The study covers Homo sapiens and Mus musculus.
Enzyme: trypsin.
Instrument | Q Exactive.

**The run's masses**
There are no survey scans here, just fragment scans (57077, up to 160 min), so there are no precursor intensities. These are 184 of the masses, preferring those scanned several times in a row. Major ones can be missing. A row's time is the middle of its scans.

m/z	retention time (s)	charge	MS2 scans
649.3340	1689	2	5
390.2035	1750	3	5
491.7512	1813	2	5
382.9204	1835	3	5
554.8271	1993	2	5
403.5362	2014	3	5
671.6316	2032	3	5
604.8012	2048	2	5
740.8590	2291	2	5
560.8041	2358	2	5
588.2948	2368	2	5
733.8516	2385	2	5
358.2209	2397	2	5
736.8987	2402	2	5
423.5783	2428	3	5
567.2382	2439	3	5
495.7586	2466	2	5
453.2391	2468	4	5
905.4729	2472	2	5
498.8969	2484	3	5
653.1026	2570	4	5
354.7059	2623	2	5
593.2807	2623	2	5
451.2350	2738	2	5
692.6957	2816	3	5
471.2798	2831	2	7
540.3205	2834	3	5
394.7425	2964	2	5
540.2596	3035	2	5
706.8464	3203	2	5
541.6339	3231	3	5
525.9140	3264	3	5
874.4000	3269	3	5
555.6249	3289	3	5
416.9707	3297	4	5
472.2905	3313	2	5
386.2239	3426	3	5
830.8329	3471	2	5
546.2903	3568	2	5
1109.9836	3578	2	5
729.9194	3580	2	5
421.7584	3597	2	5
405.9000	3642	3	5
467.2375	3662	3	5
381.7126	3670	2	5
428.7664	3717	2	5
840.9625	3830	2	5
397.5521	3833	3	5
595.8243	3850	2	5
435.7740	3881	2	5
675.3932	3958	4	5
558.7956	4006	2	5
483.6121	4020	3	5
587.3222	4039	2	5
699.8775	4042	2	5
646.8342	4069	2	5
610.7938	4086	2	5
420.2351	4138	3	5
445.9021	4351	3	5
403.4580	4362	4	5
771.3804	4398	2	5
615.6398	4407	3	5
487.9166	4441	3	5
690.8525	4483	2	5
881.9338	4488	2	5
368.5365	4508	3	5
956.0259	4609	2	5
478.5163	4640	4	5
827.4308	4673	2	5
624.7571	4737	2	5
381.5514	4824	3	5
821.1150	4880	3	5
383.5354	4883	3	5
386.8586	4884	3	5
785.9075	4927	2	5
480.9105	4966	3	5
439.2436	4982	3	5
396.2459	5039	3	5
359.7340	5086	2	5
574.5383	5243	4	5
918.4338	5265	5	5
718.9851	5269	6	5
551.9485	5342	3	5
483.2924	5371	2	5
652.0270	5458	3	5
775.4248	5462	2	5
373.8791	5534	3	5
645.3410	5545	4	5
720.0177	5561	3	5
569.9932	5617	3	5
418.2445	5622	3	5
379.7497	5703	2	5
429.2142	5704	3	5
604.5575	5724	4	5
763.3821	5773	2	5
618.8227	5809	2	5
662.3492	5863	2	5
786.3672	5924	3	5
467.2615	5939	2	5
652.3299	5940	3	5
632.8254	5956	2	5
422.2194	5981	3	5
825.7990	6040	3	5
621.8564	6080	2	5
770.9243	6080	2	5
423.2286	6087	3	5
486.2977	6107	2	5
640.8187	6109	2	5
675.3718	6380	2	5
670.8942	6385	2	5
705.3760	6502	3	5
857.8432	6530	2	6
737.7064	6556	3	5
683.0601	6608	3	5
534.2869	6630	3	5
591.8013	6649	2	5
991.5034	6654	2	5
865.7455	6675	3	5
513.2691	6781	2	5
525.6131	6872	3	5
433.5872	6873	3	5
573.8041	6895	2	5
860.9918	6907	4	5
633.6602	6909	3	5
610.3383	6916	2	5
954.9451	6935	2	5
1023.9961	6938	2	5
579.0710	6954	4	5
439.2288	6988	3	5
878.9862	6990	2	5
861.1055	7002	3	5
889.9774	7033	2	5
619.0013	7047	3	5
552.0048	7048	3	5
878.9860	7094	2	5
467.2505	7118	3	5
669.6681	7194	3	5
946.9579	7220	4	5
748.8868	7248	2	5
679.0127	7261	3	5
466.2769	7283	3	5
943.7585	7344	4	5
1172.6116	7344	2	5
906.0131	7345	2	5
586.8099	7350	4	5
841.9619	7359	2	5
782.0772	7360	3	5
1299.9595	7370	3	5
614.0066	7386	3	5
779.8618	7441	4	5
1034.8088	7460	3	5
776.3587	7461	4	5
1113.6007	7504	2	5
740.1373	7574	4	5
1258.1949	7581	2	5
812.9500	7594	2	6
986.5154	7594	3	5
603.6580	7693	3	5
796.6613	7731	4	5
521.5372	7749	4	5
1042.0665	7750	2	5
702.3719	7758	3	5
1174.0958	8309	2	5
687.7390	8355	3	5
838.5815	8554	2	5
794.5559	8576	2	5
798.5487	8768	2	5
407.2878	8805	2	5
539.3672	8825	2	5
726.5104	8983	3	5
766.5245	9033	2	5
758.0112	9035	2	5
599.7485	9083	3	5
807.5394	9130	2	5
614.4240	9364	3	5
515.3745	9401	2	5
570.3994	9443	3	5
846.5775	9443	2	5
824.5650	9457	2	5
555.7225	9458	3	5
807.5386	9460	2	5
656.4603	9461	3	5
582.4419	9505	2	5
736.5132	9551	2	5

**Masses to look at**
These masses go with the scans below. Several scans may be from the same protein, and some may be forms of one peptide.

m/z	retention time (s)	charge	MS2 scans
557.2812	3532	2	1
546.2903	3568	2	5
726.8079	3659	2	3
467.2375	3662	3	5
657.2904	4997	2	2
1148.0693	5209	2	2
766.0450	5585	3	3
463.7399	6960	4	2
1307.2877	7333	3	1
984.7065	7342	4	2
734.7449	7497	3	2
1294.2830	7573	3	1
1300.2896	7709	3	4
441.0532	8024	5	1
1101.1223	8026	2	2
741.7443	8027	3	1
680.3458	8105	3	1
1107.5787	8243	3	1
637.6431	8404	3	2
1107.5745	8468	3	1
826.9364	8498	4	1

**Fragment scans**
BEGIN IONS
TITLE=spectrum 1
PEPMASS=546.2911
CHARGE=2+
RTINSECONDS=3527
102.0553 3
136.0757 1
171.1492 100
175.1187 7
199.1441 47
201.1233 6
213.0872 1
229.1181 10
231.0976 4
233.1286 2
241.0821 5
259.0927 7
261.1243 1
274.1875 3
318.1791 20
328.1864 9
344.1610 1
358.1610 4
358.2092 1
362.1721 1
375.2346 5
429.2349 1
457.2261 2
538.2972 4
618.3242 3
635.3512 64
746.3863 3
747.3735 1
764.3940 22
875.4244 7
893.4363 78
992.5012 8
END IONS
Sequence: VVEEPYTVR
Confidence in the match: 99%
Matched peaks: imm(E) 102.0553; imm(Y) 136.0757; a2 171.1492; y1 175.1187; b2 199.1441; internal-TV 201.1233; internal-VE 229.1181; internal-EE-CO 231.0976; internal-PY-CO 233.1286; internal-EE-H2O 241.0821; internal-EE 259.0927; internal-PY 261.1243; y2 274.1875; y5^2+ 318.1791; b3 328.1864; internal-PYT-H2O 344.1610; internal-VEE 358.1610; y3-NH3 358.2092; internal-PYT 362.1721; y3 375.2346; a4 429.2349; b4 457.2261; y4 538.2972; y5-NH3 618.3242; y5 635.3512; y6-H2O 746.3863; y6-NH3 747.3735; y6 764.3940; y7-H2O 875.4244; y7 893.4363; y8 992.5012

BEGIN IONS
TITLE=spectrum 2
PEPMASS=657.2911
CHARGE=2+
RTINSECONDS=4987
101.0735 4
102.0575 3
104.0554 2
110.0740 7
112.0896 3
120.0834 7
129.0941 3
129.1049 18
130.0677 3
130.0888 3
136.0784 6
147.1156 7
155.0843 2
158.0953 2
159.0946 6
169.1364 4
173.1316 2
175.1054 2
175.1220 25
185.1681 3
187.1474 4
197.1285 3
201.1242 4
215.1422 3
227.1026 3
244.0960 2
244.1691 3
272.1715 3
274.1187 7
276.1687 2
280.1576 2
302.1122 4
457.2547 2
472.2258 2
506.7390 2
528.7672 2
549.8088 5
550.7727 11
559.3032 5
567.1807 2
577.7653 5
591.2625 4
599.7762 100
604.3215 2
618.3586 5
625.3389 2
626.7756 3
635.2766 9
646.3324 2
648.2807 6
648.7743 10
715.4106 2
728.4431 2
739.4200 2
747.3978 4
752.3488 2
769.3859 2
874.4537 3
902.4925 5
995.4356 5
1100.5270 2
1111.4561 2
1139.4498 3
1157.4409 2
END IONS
Sequence: DWNEELQTTR and a sodium ion in place of a proton (+21.982 Da), position not fixed by the fragments
Confidence in the match: 90%
Matched peaks: y1-NH3 158.0953; imm(W) 159.0946; y1 175.1220; a2 274.1187; y2 276.1687; b2 302.1122; y8^2+ 506.7390; b4 567.1807; y9-NH3^2+ 591.2625; y9^2+ 599.7762; y5 618.3586; precursor-H2O^2+ 648.2807; precursor-NH3^2+ 648.7743; y6 747.3978; y8-NH3 995.4356; b9 1139.4498

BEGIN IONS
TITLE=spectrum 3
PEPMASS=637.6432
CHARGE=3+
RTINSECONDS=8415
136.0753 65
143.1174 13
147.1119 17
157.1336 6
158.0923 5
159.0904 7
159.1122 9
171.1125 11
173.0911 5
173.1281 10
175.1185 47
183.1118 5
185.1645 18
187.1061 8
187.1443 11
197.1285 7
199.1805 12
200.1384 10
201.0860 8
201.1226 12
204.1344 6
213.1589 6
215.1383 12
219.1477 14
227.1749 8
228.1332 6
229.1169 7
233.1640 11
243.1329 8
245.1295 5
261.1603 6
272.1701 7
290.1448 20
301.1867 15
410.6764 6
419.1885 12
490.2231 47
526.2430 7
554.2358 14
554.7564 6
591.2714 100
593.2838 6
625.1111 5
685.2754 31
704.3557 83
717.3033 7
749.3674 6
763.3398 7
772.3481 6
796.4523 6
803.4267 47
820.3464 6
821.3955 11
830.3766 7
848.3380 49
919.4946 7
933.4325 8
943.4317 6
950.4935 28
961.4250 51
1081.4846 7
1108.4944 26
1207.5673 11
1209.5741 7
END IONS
Sequence: MHGDLMYLFVITAEDR
Confidence in the match: 99%
Matched peaks: imm(Y) 136.0753; y1-NH3 158.0923; internal-TA 173.0911; y1 175.1185; internal-VI-CO 185.1645; internal-IT-CO 187.1443; internal-IT-H2O 197.1285; internal-AE 201.0860; internal-DL-CO 201.1226; internal-VI 213.1589; internal-IT 215.1383; internal-DL 229.1169; internal-LF-CO 233.1640; internal-LM 245.1295; internal-LF 261.1603; y2 290.1448; y3 419.1885; y4 490.2231; a5 526.2430; b5 554.2358; b9^2+ 554.7564; y5 591.2714; b6 685.2754; y6 704.3557; y7 803.4267; a7 820.3464; b7 848.3380; a8 933.4325; y8 950.4935; b8 961.4250; b9 1108.4944; b10 1207.5673

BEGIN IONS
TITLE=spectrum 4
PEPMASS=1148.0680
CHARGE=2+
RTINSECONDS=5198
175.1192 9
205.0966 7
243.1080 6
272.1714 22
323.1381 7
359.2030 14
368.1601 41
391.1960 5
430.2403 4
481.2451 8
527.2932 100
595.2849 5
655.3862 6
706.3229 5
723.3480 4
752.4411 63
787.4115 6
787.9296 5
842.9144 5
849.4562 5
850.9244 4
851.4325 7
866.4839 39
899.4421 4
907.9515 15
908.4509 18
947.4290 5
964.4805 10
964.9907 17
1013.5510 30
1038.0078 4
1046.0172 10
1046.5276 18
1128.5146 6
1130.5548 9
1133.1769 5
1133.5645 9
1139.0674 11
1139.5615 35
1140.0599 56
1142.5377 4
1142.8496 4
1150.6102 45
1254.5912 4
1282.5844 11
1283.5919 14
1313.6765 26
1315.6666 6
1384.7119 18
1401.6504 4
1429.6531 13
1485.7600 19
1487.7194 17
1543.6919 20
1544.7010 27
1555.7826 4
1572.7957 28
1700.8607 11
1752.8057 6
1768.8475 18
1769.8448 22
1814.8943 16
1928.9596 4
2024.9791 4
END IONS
Sequence: GFYLNQSTAYHFNPKPASPR
Confidence in the match: 99%
Matched peaks: y1 175.1192; b2 205.0966; internal-NQ 243.1080; y2 272.1714; y3 359.2030; b3 368.1601; internal-YLN 391.1960; y4 430.2403; b4 481.2451; y5 527.2932; b5 595.2849; y6 655.3862; b6-NH3 706.3229; b6 723.3480; y7 752.4411; y8-NH3 849.4562; y15^2+ 850.9244; y15^2+ 13C 851.4325; y8 866.4839; y16-NH3^2+ 899.4421; y16^2+ 907.9515; y16^2+ 13C 908.4509; y9 1013.5510; y18^2+ 1046.0172; y18^2+ 13C 1046.5276; precursor-H2O^2+ 1139.0674; precursor-NH3^2+ 1139.5615; precursor-NH3^2+ 13C 1140.0599; y10 1150.6102; a11 1254.5912; b11 1282.5844; b11 13C 1283.5919; y11 1313.6765; y12 1384.7119; a12 1401.6504; b12 1429.6531; y13 1485.7600; b13 1543.6919; b13 13C 1544.7010; y14 1572.7957; y15 1700.8607; b15 1768.8475; b15 13C 1769.8448; y16 1814.8943

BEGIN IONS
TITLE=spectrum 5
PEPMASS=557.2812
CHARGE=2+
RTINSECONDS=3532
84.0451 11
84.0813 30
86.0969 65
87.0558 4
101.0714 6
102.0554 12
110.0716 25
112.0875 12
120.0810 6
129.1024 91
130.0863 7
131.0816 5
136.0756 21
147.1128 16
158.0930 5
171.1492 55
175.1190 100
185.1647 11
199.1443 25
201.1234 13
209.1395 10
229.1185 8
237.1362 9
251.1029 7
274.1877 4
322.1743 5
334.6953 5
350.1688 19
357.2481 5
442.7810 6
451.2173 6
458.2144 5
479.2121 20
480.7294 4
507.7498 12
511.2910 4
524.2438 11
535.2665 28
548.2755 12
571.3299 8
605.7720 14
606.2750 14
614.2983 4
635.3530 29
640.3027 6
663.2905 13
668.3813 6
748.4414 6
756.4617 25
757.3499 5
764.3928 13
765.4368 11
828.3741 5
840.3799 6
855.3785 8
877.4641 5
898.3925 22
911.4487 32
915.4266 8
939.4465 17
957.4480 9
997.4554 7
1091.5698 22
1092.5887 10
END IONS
Against scan 1, this peptide measures about 21.98 Da heavier. Shared peaks include scan 1's b2, y1, y2, y5 and y6. Shifted by that mass: scan 1's b3 to 350.1688, b4 to 479.2121, y7 to 915.4266.
Sequence: VVEEPYTVR + a sodium ion in place of a proton (+21.982 Da) (site open)
Confidence in the match: 90%
Matched peaks: imm(E-H2O) 84.0451; imm(E) 102.0554; imm(R-NH3) 112.0875; imm(Y) 136.0756; y1-NH3 158.0930; a2 171.1492; y1 175.1190; b2 199.1443; y2 274.1877; a3 322.1743; b3 350.1688; a4 451.2173; y7^2+ 458.2144; b4 479.2121; y8^2+ 507.7498; precursor-H2O^2+ 548.2755; y5 635.3530; y6 764.3928; b7 840.3799; y7-NH3 898.3925; a8 911.4487; y7 915.4266; b8 939.4465; y8-NH3 997.4554

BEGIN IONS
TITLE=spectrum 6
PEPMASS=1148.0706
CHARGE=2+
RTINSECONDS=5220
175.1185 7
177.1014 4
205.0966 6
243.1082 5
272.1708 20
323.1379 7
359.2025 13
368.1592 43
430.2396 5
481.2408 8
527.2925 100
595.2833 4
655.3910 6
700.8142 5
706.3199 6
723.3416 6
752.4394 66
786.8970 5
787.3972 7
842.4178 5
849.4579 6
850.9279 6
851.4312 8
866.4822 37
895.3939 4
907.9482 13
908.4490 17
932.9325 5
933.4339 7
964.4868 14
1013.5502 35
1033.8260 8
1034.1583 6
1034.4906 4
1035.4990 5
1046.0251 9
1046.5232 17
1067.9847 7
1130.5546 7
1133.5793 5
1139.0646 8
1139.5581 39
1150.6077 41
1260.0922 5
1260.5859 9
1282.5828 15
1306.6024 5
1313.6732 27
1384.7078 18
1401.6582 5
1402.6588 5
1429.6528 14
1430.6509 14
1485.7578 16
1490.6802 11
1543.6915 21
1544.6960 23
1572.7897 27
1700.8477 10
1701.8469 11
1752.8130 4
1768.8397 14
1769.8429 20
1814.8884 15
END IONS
Same precursor as scan 4 and at about the same time. Shared peaks include that scan's y12, y13, y14, y15, y15^2+, y16, y16^2+ and y18^2+.
Sequence: GFYLNQSTAYHFNPKPASPR
Confidence in the match: 99%
Matched peaks: y1 175.1185; a2 177.1014; b2 205.0966; internal-NQ 243.1082; y2 272.1708; y3 359.2025; b3 368.1592; y4 430.2396; b4 481.2408; y5 527.2925; b5 595.2833; y6 655.3910; b6-NH3 706.3199; b6 723.3416; y7 752.4394; y14^2+ 786.8970; y14^2+ 13C 787.3972; y15-NH3^2+ 842.4178; y8-NH3 849.4579; y15^2+ 850.9279; y15^2+ 13C 851.4312; y8 866.4822; y16^2+ 907.9482; y16^2+ 13C 908.4490; y17^2+ 964.4868; y9 1013.5502; y18^2+ 1046.0251; y18^2+ 13C 1046.5232; y10-NH3 1133.5793; precursor-H2O^2+ 1139.0646; precursor-NH3^2+ 1139.5581; y10 1150.6077; b11 1282.5828; y11 1313.6732; y12 1384.7078; a12 1401.6582; a12 13C 1402.6588; b12 1429.6528; b12 13C 1430.6509; y13 1485.7578; b13 1543.6915; b13 13C 1544.6960; y14 1572.7897; y15 1700.8477; y15 13C 1701.8469; b15 1768.8397; b15 13C 1769.8429; y16 1814.8884

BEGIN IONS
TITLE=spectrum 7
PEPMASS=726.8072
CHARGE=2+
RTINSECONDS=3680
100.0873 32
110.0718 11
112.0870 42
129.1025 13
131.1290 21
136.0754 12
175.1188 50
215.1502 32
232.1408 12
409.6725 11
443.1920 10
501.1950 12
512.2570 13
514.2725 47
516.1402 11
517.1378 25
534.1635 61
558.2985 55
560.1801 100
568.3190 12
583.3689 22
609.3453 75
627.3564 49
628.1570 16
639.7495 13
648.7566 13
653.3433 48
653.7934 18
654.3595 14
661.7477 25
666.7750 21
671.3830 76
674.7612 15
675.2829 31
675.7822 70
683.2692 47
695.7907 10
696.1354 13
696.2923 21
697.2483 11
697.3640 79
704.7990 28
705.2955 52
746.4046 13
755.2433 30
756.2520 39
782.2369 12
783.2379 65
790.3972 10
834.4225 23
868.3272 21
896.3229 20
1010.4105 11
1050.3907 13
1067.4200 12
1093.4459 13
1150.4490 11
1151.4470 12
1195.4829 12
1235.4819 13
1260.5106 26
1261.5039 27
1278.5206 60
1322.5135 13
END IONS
Sequence: LGYEEHIPGQTR, carrying an iron(III) ion in place of three protons (+52.911 Da) at an undetermined site
Confidence in the match: 40%
Matched peaks: imm(H) 110.0718; imm(R-NH3) 112.0870; imm(Y) 136.0754; y1 175.1188; y5 558.2985; b11^2+ 639.7495; y6-NH3 654.3595; y11-NH3^2+ 661.7477; y6 671.3830; b6 782.2369; y11-NH3 1322.5135

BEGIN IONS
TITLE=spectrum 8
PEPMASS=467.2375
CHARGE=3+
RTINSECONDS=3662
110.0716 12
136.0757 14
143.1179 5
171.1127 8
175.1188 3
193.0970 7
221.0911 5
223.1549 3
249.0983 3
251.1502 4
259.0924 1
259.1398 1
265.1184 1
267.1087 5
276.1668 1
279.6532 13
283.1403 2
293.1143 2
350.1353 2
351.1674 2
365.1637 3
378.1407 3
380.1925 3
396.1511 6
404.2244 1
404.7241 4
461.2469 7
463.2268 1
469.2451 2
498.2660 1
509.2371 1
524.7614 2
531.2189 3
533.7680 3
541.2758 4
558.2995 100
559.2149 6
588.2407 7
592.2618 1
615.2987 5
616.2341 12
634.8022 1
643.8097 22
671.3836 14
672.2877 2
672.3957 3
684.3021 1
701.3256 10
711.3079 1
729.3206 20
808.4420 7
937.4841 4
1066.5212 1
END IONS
Sequence: LGYEEHIPGQTR
Confidence in the match: 99%
Matched peaks: imm(H) 110.0716; imm(Y) 136.0757; a2 143.1179; b2 171.1127; y1 175.1188; internal-GY-CO 193.0970; internal-GY 221.0911; internal-HI-CO 223.1549; internal-EH-H2O 249.0983; internal-HI 251.1502; internal-EE 259.0924; y2-NH3 259.1398; internal-YE-CO 265.1184; internal-EH 267.1087; y2 276.1668; y5^2+ 279.6532; internal-PGQ 283.1403; internal-YE 293.1143; internal-GYE 350.1353; b6^2+ 365.1637; internal-EEH-H2O 378.1407; internal-EHI 380.1925; internal-EEH 396.1511; y3 404.2244; y7^2+ 404.7241; y4 461.2469; y8^2+ 469.2451; internal-EEHI 509.2371; y9-H2O^2+ 524.7614; y9^2+ 533.7680; y5-NH3 541.2758; y5 558.2995; internal-YEEH 559.2149; b5 592.2618; y10^2+ 615.2987; y11-H2O^2+ 634.8022; y11^2+ 643.8097; y6 671.3836; a6 701.3256; b6-H2O 711.3079; b6 729.3206; y7 808.4420; y8 937.4841; y9 1066.5212

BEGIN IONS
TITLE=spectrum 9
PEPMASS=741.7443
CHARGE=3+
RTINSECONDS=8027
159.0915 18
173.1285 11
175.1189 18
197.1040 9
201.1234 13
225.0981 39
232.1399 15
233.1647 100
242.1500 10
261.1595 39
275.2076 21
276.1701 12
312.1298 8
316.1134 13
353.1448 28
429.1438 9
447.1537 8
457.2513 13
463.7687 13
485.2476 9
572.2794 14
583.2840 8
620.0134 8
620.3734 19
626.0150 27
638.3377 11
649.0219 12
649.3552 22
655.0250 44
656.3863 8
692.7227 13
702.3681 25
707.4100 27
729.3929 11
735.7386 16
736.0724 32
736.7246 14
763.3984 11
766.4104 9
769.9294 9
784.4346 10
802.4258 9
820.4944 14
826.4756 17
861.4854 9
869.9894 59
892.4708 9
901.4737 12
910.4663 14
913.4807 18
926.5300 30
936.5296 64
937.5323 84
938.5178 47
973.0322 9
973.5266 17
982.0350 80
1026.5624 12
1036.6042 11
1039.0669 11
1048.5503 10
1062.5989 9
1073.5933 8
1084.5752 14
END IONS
Sequence: unidentified

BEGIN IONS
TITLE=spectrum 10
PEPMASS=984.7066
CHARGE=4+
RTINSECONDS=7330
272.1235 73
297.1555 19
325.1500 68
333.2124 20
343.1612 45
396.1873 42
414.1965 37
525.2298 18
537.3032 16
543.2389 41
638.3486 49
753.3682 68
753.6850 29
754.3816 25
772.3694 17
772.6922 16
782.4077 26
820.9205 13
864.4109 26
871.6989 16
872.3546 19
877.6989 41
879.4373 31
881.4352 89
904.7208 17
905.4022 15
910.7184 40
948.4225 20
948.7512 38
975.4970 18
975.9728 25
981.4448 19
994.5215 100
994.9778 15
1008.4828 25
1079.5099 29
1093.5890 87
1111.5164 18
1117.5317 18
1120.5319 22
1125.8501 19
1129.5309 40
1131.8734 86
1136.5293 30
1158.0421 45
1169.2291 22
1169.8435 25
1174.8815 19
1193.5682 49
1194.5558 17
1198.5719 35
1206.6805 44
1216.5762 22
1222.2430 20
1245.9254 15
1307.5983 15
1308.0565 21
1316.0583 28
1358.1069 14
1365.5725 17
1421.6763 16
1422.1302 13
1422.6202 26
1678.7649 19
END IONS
Sequence: EAAAAEPPRENGLDEAGPGDETTGQEVIVIQDTGFSVK with a calcium ion in place of two protons (+37.947 Da) (unlocalised)
Confidence in the match: 90%
Matched peaks: b3 272.1235; b4-H2O 325.1500; y3 333.2124; b4 343.1612; b5-H2O 396.1873; b5 414.1965; b6-H2O 525.2298; y5 537.3032; b6 543.2389; y6 638.3486; y7 753.3682; y8-NH3 864.4109; y8 881.4352; y9 994.5215; y18^2+ 994.9778; y10 1093.5890; y21-H2O^2+ 1120.5319; y21^2+ 1129.5309; y32^3+ 1131.8734; b11 1136.5293; y22^2+ 1158.0421; y33^3+ 1174.8815; b12 1193.5682; y34^3+ 1198.5719; y11 1206.6805; y35^3+ 1222.2430; y36^3+ 1245.9254; b26^2+ 1316.0583; b27^2+ 1365.5725; b14 1421.6763; b28^2+ 1422.1302; b28^2+ 13C 1422.6202; b17 1678.7649

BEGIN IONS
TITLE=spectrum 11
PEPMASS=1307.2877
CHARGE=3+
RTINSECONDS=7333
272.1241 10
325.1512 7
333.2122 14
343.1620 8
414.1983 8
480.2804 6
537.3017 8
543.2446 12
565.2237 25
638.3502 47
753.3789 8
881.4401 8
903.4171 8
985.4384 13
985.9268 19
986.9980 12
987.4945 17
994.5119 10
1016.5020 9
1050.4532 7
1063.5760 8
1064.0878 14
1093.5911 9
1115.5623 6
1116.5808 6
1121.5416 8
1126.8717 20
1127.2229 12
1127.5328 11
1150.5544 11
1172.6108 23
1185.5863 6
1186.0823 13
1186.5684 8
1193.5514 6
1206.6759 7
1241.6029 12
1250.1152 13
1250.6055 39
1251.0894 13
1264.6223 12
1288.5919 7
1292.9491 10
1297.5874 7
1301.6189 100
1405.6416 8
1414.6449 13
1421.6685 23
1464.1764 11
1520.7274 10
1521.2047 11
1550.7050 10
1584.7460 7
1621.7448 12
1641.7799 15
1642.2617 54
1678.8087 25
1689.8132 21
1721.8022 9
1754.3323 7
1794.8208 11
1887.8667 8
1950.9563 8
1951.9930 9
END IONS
Compared with scan 10, this peptide measures about 15.96 Da lighter. Recurring here: that scan's y3, y5, y6, y7, y8, y9, y10 and y11. Shifted by that mass, divided by the ion's charge: scan 10's y18^2+ to 986.9980, y21^2+ to 1121.5416.
Sequence: EAAAAEPPRENGLDEAGPGDETTGQEVIVIQDTGFSVK and a sodium ion in place of a proton (+21.982 Da), position not fixed by the fragments
Confidence in the match: 90%
Matched peaks: b3 272.1241; b4-H2O 325.1512; y3 333.2122; b4 343.1620; b5 414.1983; y4 480.2804; y5 537.3017; b6 543.2446; y6 638.3502; y7 753.3789; y8 881.4401; y18^2+ 986.9980; y18^2+ 13C 987.4945; y9 994.5119; y10 1093.5911; y21^2+ 1121.5416; y23^2+ 1185.5863; y23^2+ 13C 1186.0823; b12 1193.5514; y11 1206.6759; y24-NH3^2+ 1241.6029; y24^2+ 1250.1152; precursor-NH3^3+ 1301.6189; b28-NH3^2+ 1405.6416; b14 1421.6685; b15 1550.7050; b16 1621.7448; b32^2+ 1641.7799

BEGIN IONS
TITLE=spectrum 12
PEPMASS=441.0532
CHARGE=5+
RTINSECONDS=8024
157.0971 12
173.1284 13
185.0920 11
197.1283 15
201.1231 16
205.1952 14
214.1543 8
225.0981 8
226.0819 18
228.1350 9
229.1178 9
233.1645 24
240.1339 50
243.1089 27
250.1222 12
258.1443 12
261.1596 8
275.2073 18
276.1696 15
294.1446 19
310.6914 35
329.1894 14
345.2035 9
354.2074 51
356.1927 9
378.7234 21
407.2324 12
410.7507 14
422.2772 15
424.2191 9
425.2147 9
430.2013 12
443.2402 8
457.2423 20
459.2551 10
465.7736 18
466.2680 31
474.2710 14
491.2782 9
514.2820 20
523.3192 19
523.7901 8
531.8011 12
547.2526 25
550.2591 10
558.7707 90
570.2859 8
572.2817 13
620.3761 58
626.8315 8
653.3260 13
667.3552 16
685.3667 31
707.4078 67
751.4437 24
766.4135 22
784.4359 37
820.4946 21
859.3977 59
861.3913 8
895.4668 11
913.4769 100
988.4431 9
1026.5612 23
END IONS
Sequence: FLSHSLVELLNQISPTFKK
Confidence in the match: 99%
Matched peaks: internal-SP-CO 157.0971; internal-LS-CO 173.1284; internal-SP 185.0920; internal-LS 201.1231; internal-SH 225.0981; internal-LN 228.1350; internal-VE 229.1178; a2 233.1645; internal-NQ 243.1089; b2 261.1596; y2 275.2073; internal-FK 276.1696; y5^2+ 310.6914; y6-H2O^2+ 345.2035; y6^2+ 354.2074; internal-LNQ 356.1927; y7^2+ 410.7507; y3 422.2772; internal-LSHS 425.2147; b8^2+ 457.2423; y8-H2O^2+ 465.7736; y8-NH3^2+ 466.2680; internal-PTFK 474.2710; y4 523.3192; y9^2+ 531.8011; b5 572.2817; y5 620.3761; b6-H2O 667.3552; b6 685.3667; y6 707.4078; b7 784.4359; y7 820.4946; b8-H2O 895.4668; b8 913.4769; b9 1026.5612

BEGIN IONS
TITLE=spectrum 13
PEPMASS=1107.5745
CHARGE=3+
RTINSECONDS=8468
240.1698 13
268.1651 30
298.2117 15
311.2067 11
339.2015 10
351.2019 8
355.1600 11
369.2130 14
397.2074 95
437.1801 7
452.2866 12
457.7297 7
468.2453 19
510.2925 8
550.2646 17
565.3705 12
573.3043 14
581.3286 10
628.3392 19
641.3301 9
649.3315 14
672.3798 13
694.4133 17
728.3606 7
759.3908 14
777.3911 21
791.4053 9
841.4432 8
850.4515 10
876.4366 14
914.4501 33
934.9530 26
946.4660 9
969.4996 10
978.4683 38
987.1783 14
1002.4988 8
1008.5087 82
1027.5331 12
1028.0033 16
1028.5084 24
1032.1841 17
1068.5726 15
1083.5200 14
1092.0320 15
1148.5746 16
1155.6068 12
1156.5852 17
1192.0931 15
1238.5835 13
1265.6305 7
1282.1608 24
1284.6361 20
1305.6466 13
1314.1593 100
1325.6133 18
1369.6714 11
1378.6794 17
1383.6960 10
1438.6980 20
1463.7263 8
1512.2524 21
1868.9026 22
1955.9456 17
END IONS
Sequence: ILAPGIEPFSLQVSPQEMVQEIHQVLM(ox)DR
Confidence in the match: 99%
Matched peaks: internal-PGI 268.1651; b3 298.2117; internal-LAPG 339.2015; internal-PQE 355.1600; internal-PGIE 397.2074; y3 437.1801; b5 452.2866; y7^2+ 457.7297; y4 550.2646; b6 565.3705; internal-PFSLQ 573.3043; internal-PGIEPF 641.3301; y5 649.3315; b7 694.4133; y6 777.3911; y7-CH4SO 850.4515; y7 914.4501; y15^2+ 934.9530; y16-CH4SO^2+ 946.4660; y16^2+ 978.4683; y26^3+ 1008.5087; y8 1027.5331; y17^2+ 1028.0033; y17^2+ 13C 1028.5084; y27^3+ 1032.1841; y18-NH3^2+ 1083.5200; y18^2+ 1092.0320; y19^2+ 1148.5746; y9 1156.5852; y20^2+ 1192.0931; y21^2+ 1265.6305; y10 1284.6361; y22-NH3^2+ 1305.6466; y22^2+ 1314.1593; y23-H2O^2+ 1369.6714; y23^2+ 1378.6794; y11 1383.6960; y25^2+ 1463.7263; y26^2+ 1512.2524; y15 1868.9026; y16 1955.9456
Probable co-eluting peptide: DLYANTVLSGGTTMYPGIADR, charge 2, m/z 1108.04; its peaks: y6 628.3392; y7 791.4053; y12 1238.5835; y13 1325.6133; y14 1438.6980

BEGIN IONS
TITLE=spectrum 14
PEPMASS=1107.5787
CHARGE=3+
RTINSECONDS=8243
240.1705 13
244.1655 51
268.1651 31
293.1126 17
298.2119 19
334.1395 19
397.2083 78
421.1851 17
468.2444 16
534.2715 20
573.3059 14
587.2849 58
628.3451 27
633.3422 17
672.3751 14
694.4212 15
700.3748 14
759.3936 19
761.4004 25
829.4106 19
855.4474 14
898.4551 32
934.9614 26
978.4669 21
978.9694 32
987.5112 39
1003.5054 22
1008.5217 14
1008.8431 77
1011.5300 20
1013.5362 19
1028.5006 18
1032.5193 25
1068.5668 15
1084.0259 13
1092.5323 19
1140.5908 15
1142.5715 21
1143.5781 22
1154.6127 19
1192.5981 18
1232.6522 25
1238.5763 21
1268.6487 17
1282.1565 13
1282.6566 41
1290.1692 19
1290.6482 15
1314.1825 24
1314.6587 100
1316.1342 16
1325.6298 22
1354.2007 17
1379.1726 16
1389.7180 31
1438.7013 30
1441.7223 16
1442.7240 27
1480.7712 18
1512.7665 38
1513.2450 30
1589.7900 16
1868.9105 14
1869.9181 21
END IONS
The same precursor as scan 13, but 4 min earlier. A modification may sit on another residue here, which would move the fragments between the two sites. Shared peaks include that scan's b3, b7, y15, y15^2+ and y16^2+.
Sequence: ILAPGIEPFSLQVSPQEM(ox)VQEIHQVLMDR
Confidence in the match: 90%
Matched peaks: b3 298.2119; y3 421.1851; y4 534.2715; y5 633.3422; b7 694.4212; y6 761.4004; y7 898.4551; y15^2+ 934.9614; y16^2+ 978.4669; y16^2+ 13C 978.9694; y8 1011.5300; y9 1140.5908; y10 1268.6487; y15 1868.9105; y15 13C 1869.9181
Probable co-eluting peptide: EYFGEFGEIEAIELPMDPK, charge 2, m/z 1107.52; its peaks: y2 244.1655; b2 293.1126; y5 587.2849; y6 700.3748; y7 829.4106; y9 1013.5362; y13 1441.7223

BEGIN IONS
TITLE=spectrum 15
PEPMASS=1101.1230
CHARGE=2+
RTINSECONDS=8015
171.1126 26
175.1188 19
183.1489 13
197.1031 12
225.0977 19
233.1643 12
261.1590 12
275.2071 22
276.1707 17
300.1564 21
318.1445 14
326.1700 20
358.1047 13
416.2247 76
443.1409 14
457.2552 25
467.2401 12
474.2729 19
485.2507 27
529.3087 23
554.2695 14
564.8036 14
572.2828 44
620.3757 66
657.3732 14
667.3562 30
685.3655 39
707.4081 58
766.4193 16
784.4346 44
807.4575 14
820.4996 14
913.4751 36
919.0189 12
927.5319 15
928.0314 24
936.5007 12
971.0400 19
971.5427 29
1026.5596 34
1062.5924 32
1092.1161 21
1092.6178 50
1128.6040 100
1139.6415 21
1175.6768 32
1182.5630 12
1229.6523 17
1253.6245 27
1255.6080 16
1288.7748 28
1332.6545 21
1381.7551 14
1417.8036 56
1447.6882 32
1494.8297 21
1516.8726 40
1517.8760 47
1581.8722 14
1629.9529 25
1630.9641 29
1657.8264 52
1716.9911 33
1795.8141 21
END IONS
The same neutral mass as scan 12, at another charge and at about the same time. Recurring here: that scan's b6, b7, b8, b9, y2, y5, y6 and y7.
Sequence: FLSHSLVELLNQISPTFKK
Confidence in the match: 99%
Matched peaks: internal-SH-CO 197.1031; internal-SH 225.0977; a2 233.1643; b2 261.1590; y2 275.2071; internal-FK 276.1707; a4 457.2552; b4-H2O 467.2401; internal-PTFK 474.2729; b4 485.2507; b5-H2O 554.2695; b5 572.2828; y5 620.3757; a6 657.3732; b6-H2O 667.3562; b6 685.3655; y6 707.4081; b7-H2O 766.4193; b7 784.4346; y7 820.4996; b8 913.4751; y16-NH3^2+ 919.0189; y16^2+ 927.5319; y16^2+ 13C 928.0314; y17^2+ 971.0400; y17^2+ 13C 971.5427; b9 1026.5596; y9 1062.5924; precursor-H2O^2+ 1092.1161; precursor-H2O^2+ 13C 1092.6178; b10 1139.6415; y10 1175.6768; b12 1381.7551; y12 1417.8036; b13 1494.8297; y13 1516.8726; y13 13C 1517.8760; b14 1581.8722; y14 1629.9529; y14 13C 1630.9641; y15 1716.9911

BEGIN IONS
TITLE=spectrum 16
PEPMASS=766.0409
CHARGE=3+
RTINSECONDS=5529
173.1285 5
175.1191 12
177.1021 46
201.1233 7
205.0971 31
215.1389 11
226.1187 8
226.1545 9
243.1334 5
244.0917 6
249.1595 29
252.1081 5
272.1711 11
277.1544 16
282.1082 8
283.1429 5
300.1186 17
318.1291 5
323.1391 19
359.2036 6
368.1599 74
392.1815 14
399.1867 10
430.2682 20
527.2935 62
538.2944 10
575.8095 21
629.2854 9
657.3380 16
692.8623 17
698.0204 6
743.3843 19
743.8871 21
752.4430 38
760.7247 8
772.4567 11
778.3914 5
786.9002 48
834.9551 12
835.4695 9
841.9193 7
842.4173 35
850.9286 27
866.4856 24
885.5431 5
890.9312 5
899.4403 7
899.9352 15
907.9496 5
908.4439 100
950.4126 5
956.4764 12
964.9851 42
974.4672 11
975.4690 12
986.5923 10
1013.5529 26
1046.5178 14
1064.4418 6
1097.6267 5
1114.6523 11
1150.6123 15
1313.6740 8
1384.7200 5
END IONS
Against scan 6, this peptide measures about 0.97 Da heavier. Shared peaks include that scan's y7, y8, y9, y10, y11, y12, y14^2+ and y15^2+. Moved by the same mass, divided by the ion's charge: scan 6's y16^2+ to 908.4439, y17^2+ to 964.9851, y18^2+ to 1046.5178.
Sequence: GFYLN(deam)QSTAYHFNPKPASPR
Confidence in the match: 98%
Matched peaks: y1 175.1191; a2 177.1021; b2 205.0971; internal-PK 226.1545; internal-N(deam)Q 244.0917; internal-YL-CO 249.1595; y2 272.1711; internal-YL 277.1544; y3 359.2036; b3 368.1599; internal-YLN(deam) 392.1815; y5 527.2935; y10^2+ 575.8095; y11^2+ 657.3380; y12^2+ 692.8623; y13^2+ 743.3843; y13^2+ 13C 743.8871; y7 752.4430; y14-NH3^2+ 778.3914; y14^2+ 786.9002; y15-H2O^2+ 841.9193; y15-NH3^2+ 842.4173; y15^2+ 850.9286; y8 866.4856; y16-H2O^2+ 899.4403; y16-NH3^2+ 899.9352; y16^2+ 908.4439; y17-NH3^2+ 956.4764; y17^2+ 964.9851; y9 1013.5529; y18^2+ 1046.5178; y10 1150.6123; y11 1313.6740; y12 1384.7200

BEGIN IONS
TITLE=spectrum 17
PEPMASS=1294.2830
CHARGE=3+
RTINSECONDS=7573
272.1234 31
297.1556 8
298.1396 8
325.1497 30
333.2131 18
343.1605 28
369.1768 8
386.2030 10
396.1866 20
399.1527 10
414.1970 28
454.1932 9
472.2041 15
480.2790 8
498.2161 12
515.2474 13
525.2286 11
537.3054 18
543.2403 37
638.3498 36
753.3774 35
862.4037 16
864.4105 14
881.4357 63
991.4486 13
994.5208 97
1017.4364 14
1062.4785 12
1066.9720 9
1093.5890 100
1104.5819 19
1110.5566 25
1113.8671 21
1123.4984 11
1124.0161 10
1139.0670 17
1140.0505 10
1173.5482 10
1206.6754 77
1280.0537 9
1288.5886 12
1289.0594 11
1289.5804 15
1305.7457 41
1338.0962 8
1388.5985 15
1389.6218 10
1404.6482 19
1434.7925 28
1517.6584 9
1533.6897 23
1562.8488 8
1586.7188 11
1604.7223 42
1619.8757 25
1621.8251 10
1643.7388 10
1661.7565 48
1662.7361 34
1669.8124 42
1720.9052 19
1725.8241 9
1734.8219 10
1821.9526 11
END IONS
Compared with scan 11, the neutral mass is about 39.01 Da lighter. The peaks in common include that scan's y4, y5, y6, y7, y8, y9, y10 and y11.
Sequence: EAAAAEPPREN(-nh3)GLDEAGPGDETTGQEVIVIQDTGFSVK
Confidence in the match: 65%
Matched peaks: b3 272.1234; internal-AEP 298.1396; b4-H2O 325.1497; y3 333.2131; b4 343.1605; internal-AAEP 369.1768; a5 386.2030; b5-H2O 396.1866; internal-PGDE 399.1527; b5 414.1970; y4 480.2790; a6 515.2474; b6-H2O 525.2286; y5 537.3054; b6 543.2403; y6 638.3498; y7 753.3774; y8-NH3 864.4105; y8 881.4357; y9 994.5208; y10 1093.5890; y21^2+ 1110.5566; y22^2+ 1139.0670; y11 1206.6754; b26-NH3^2+ 1280.0537; precursor-NH3^3+ 1288.5886; y12 1305.7457; b27^2+ 1338.0962; b14 1404.6482; y13 1434.7925; b15 1533.6897; y14 1562.8488; b16-H2O 1586.7188; b16 1604.7223; y15 1619.8757; b17-H2O 1643.7388; b17 1661.7565; y32^2+ 1669.8124; y16 1720.9052; y33-NH3^2+ 1725.8241; y17 1821.9526

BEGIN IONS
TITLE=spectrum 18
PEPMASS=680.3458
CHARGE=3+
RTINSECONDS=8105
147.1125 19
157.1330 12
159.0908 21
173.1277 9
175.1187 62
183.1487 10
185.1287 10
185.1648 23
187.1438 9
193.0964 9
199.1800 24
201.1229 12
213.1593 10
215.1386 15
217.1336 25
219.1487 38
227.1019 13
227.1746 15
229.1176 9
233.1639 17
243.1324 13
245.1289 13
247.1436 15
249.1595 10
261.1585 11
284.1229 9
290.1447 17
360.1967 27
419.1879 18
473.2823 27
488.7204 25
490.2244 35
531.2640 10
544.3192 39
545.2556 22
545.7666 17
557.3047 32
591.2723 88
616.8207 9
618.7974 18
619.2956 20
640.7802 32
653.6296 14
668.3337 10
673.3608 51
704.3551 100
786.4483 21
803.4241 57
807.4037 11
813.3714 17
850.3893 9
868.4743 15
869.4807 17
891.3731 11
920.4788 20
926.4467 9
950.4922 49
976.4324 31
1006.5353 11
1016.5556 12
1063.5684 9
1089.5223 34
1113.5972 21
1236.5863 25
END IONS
Compared with scan 3, this peptide measures about 128.11 Da heavier. The peaks in common include that scan's y1, y2, y3, y4, y5, y6, y7 and y8. Moved by the same mass, divided by the ion's charge: scan 3's b6 to 813.3714 (b7 here), b7 to 976.4324 (b8 here), b8 to 1089.5223 (b9 here), b9 to 1236.5863 (b10 here), b9^2+ to 618.7974 (b10^2+ here).
Sequence: KMHGDLMYLFVITAEDR
Confidence in the match: 90%
Matched peaks: y1 175.1187; internal-VI-CO 185.1648; internal-IT-CO 187.1438; internal-DL-CO 201.1229; internal-VI 213.1593; internal-IT 215.1386; internal-FV-CO 219.1487; internal-DL 229.1176; internal-LF-CO 233.1639; internal-LM 245.1289; internal-FV 247.1436; internal-LF 261.1585; y2 290.1447; y3 419.1879; b8^2+ 488.7204; y4 490.2244; y5 591.2723; b10^2+ 618.7974; b10^2+ 13C 619.2956; b11^2+ 668.3337; y6 704.3551; y7 803.4241; b7 813.3714; y8 950.4922; b8 976.4324; y9 1063.5684; b9 1089.5223; b10 1236.5863

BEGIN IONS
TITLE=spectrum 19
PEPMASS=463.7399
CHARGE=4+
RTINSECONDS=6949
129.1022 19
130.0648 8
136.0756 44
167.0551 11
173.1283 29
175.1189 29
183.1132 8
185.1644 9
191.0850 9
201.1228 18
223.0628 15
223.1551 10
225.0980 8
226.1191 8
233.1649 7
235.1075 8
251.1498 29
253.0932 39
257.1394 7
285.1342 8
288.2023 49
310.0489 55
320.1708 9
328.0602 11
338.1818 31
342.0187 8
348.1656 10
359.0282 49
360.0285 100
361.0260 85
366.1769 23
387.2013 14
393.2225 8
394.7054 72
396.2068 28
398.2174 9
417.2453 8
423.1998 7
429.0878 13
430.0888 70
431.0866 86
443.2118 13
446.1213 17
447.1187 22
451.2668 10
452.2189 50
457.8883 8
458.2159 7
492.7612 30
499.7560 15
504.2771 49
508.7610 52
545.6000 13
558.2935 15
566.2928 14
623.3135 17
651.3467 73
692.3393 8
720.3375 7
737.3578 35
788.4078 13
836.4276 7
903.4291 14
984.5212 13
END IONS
Sequence: SLHLDGNVLDHFSELR
Confidence in the match: 99%
Matched peaks: a2 173.1283; y1 175.1189; b2-H2O 183.1132; b2 201.1228; internal-LH-CO 223.1551; internal-DH-CO 225.0980; internal-FS 235.1075; internal-LH 251.1498; internal-DH 253.0932; internal-HF-CO 257.1394; internal-HF 285.1342; y2 288.2023; b3-H2O 320.1708; b3 338.1818; internal-HLD 366.1769; y6^2+ 394.7054; y3 417.2453; internal-HLDG 423.1998; y7-H2O^2+ 443.2118; b4 451.2668; y7^2+ 452.2189; y8-H2O^2+ 499.7560; y4 504.2771; y8^2+ 508.7610; y9^2+ 558.2935; b5 566.2928; b6 623.3135; y5 651.3467; y12-H2O^2+ 692.3393; b7-NH3 720.3375; b7 737.3578; y6 788.4078; b8 836.4276; y7 903.4291

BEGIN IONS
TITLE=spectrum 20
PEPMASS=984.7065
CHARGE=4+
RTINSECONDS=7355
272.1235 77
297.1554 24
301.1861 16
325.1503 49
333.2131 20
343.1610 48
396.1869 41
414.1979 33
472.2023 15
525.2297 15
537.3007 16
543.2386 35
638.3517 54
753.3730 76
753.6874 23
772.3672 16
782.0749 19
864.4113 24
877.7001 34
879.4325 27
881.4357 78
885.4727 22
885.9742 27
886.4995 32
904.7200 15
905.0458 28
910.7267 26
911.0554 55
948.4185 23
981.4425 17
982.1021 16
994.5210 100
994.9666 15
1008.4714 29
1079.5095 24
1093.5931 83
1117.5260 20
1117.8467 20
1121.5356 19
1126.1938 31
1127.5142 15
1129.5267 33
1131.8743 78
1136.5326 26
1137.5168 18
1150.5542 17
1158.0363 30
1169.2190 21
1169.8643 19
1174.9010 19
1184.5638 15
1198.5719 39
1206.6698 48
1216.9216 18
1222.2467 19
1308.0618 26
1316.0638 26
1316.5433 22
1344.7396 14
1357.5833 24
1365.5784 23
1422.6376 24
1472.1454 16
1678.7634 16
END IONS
Sequence: EAAAAEPPRENGLDEAGPGDETTGQEVIVIQDTGFSVK with a calcium ion in place of two protons (+37.947 Da) (unlocalised)
Confidence in the match: 40%
Matched peaks: b3 272.1235; b4-H2O 325.1503; y3 333.2131; b4 343.1610; b5-H2O 396.1869; b5 414.1979; b6-H2O 525.2297; y5 537.3007; b6 543.2386; y6 638.3517; y7 753.3730; y8-NH3 864.4113; y8 881.4357; y9 994.5210; y18^2+ 994.9666; y10 1093.5931; y21^2+ 1129.5267; y32^3+ 1131.8743; b11 1136.5326; y22^2+ 1158.0363; y23-H2O^2+ 1184.5638; y34^3+ 1198.5719; y11 1206.6698; y35^3+ 1222.2467; b27^2+ 1365.5784; b17 1678.7634

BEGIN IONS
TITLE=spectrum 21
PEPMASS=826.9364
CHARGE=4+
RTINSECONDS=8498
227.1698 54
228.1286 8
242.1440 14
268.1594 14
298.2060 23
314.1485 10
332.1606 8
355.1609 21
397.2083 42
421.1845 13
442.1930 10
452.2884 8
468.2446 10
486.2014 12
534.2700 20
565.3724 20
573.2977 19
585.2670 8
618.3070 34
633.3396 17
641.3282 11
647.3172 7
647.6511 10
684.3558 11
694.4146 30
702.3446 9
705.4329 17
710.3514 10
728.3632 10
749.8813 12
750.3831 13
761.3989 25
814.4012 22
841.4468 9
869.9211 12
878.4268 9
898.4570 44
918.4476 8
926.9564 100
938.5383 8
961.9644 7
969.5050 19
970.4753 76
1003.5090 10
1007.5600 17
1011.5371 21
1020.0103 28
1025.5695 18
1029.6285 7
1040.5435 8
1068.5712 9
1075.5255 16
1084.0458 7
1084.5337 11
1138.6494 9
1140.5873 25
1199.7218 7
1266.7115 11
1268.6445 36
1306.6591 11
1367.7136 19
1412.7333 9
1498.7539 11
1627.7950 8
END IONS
Compared with scan 13, the neutral mass is about 15.99 Da lighter. Shared peaks include scan 13's b5, b6 and b7. Shifted by that mass: that scan's y3 to 421.1845, y4 to 534.2700, y5 to 633.3396, y6 to 761.3989, y7 to 898.4570.
Sequence: ILAPGIEPFSLQVSPQEMVQEIHQVLMDR
Confidence in the match: 99%
Matched peaks: internal-PFS-H2O 314.1485; internal-PFS 332.1606; internal-PQE 355.1609; internal-PGIE 397.2083; y3 421.1845; internal-SPQE 442.1930; b5 452.2884; internal-PQEM 486.2014; y4 534.2700; b6 565.3724; internal-PQEMV 585.2670; y15^3+ 618.3070; y5 633.3396; internal-PGIEPF 641.3282; y16^3+ 647.3172; y16^3+ 13C 647.6511; y11^2+ 684.3558; b7 694.4146; y12^2+ 749.8813; y12^2+ 13C 750.3831; y6 761.3989; y13^2+ 814.4012; y14-NH3^2+ 869.9211; y14^2+ 878.4268; y7 898.4570; y15-NH3^2+ 918.4476; y15^2+ 926.9564; b9 938.5383; y16-NH3^2+ 961.9644; y16^2+ 970.4753; b10-H2O 1007.5600; y8 1011.5371; y17^2+ 1020.0103; b10 1025.5695; y18-NH3^2+ 1075.5255; y18^2+ 1084.0458; b11 1138.6494; y9 1140.5873; b12 1266.7115; y10 1268.6445; y11 1367.7136; y12 1498.7539; y13 1627.7950

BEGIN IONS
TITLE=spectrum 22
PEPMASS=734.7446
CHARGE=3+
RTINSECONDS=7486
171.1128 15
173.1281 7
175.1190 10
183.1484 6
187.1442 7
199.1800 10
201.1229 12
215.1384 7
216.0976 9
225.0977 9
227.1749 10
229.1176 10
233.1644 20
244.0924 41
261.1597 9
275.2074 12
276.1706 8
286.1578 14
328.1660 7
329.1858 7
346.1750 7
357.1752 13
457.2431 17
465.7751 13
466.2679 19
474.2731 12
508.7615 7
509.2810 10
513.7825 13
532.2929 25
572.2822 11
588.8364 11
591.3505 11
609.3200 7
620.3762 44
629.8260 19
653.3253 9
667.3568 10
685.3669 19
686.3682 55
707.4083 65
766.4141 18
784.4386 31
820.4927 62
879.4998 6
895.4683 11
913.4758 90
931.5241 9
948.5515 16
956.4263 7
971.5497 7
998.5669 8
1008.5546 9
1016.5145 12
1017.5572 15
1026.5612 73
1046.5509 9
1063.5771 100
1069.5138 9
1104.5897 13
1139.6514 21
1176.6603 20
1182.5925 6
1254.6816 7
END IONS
Against scan 15, this peptide measures about 0.98 Da heavier. Recurring here: that scan's b7, b8, b9, b10, y2, y5, y6 and y7. Shifted by that mass: scan 15's y9 to 1063.5771, y10 to 1176.6603.
Sequence: FLSHSLVELLN(deam)QISPTFKK
Confidence in the match: 98%
Matched peaks: internal-LS-CO 173.1281; internal-LL-CO 199.1800; internal-LS 201.1229; internal-N(deam)Q-CO 216.0976; internal-SH 225.0977; internal-LL 227.1749; internal-VE 229.1176; a2 233.1644; internal-N(deam)Q 244.0924; b2 261.1597; y2 275.2074; internal-FK 276.1706; internal-PTF-H2O 328.1660; internal-PTF 346.1750; internal-LN(deam)Q 357.1752; b8^2+ 457.2431; y8-H2O^2+ 465.7751; y8-NH3^2+ 466.2679; internal-PTFK 474.2731; b9^2+ 513.7825; y9^2+ 532.2929; b5 572.2822; y10^2+ 588.8364; y5 620.3762; b6-H2O 667.3568; b6 685.3669; y6 707.4083; b7 784.4386; y7 820.4927; b8-H2O 895.4683; b8 913.4758; y8-NH3 931.5241; y8 948.5515; a9 998.5669; b9-H2O 1008.5546; b9 1026.5612; y9-NH3 1046.5509; y9 1063.5771; b10 1139.6514; y10 1176.6603; b11 1254.6816

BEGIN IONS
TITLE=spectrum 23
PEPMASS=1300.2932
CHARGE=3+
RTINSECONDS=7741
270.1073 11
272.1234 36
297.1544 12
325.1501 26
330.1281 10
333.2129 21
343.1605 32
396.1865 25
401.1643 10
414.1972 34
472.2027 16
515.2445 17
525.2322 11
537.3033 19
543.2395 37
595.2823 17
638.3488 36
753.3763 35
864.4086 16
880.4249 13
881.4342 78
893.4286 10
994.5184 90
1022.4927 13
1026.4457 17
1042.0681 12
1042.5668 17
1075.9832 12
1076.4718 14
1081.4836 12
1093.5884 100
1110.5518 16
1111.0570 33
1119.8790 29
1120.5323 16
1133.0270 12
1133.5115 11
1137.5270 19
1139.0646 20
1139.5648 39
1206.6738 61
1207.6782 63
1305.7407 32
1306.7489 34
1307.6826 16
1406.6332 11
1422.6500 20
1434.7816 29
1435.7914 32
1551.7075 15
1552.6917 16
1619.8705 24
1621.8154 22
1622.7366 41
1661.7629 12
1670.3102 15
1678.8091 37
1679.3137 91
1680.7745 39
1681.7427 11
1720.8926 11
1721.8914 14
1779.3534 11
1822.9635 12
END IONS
Compared with scan 11, this peptide measures about 20.98 Da lighter. The peaks in common include scan 11's y3, y5, y6, y7, y8, y9, y10 and y11.
Sequence: EAAAAEPPREN(deam)GLDEAGPGDETTGQEVIVIQDTGFSVK
Confidence in the match: 99%
Matched peaks: internal-PGD 270.1073; b3 272.1234; b4-H2O 325.1501; y3 333.2129; b4 343.1605; b5-H2O 396.1865; internal-N(deam)GLD 401.1643; b5 414.1972; a6 515.2445; b6-H2O 525.2322; y5 537.3033; b6 543.2395; internal-PPREN(deam) 595.2823; y6 638.3488; y7 753.3763; y8-NH3 864.4086; y8 881.4342; y9 994.5184; b10 1022.4927; y10 1093.5884; y21^2+ 1110.5518; y21^2+ 13C 1111.0570; b11 1137.5270; y22^2+ 1139.0646; y22^2+ 13C 1139.5648; y11 1206.6738; y11 13C 1207.6782; y12 1305.7407; y12 13C 1306.7489; b14 1422.6500; y13 1434.7816; y13 13C 1435.7914; y15 1619.8705; b16 1622.7366; y32-NH3^2+ 1670.3102; y32^2+ 1678.8091; y32^2+ 13C 1679.3137

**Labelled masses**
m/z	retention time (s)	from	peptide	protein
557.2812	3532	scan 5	VVEEPYTVR with a sodium ion in place of a proton (+21.982 Da) (unlocalised)	CLUH
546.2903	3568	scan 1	VVEEPYTVR	CLUH
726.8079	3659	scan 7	LGYEEHIPGQTR with an iron(III) ion in place of three protons (+52.911 Da); the site is not settled (only a guess)	CLUH, if the peptide is right
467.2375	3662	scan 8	LGYEEHIPGQTR	CLUH
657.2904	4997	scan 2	DWNEELQTTR with a sodium ion in place of a proton (+21.982 Da); the site is not settled	CLUH
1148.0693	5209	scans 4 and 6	GFYLNQSTAYHFNPKPASPR	CLUH
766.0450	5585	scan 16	GFYLN(deam)QSTAYHFNPKPASPR	CLUH
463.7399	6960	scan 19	SLHLDGNVLDHFSELR	CLUH
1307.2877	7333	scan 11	EAAAAEPPRENGLDEAGPGDETTGQEVIVIQDTGFSVK + a sodium ion in place of a proton (+21.982 Da) (site open)	CLUH
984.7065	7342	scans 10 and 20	EAAAAEPPRENGLDEAGPGDETTGQEVIVIQDTGFSVK + a calcium ion in place of two protons (+37.947 Da) (site open)	CLUH
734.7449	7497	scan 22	FLSHSLVELLN(deam)QISPTFKK	CLUH
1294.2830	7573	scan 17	EAAAAEPPREN(-nh3)GLDEAGPGDETTGQEVIVIQDTGFSVK (uncertain)	CLUH, if the peptide is right
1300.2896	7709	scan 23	EAAAAEPPREN(deam)GLDEAGPGDETTGQEVIVIQDTGFSVK	CLUH
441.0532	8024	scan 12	FLSHSLVELLNQISPTFKK	CLUH
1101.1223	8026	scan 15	FLSHSLVELLNQISPTFKK	CLUH
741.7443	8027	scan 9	unassigned	-
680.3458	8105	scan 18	KMHGDLMYLFVITAEDR	CLUH
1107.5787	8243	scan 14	ILAPGIEPFSLQVSPQEM(ox)VQEIHQVLMDR	CLUH
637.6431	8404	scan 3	MHGDLMYLFVITAEDR	CLUH
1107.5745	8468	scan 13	ILAPGIEPFSLQVSPQEMVQEIHQVLM(ox)DR	CLUH
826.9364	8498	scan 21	ILAPGIEPFSLQVSPQEMVQEIHQVLMDR	CLUH

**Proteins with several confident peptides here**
- Scans 1, 2, 3, 4, 5, 6, 8, 10, 11, 12, 13, 14, 15, 16, 18, 19, 21, 22 and 23: 10 peptides of Clustered mitochondria protein homolog (CLUH, O75153). These scans cover residues 14-80, 90-105, 118-126, 231-247, 257-295 and 344-365 of its 1309 residues. Scans 7, 17 and 20 may belong here too.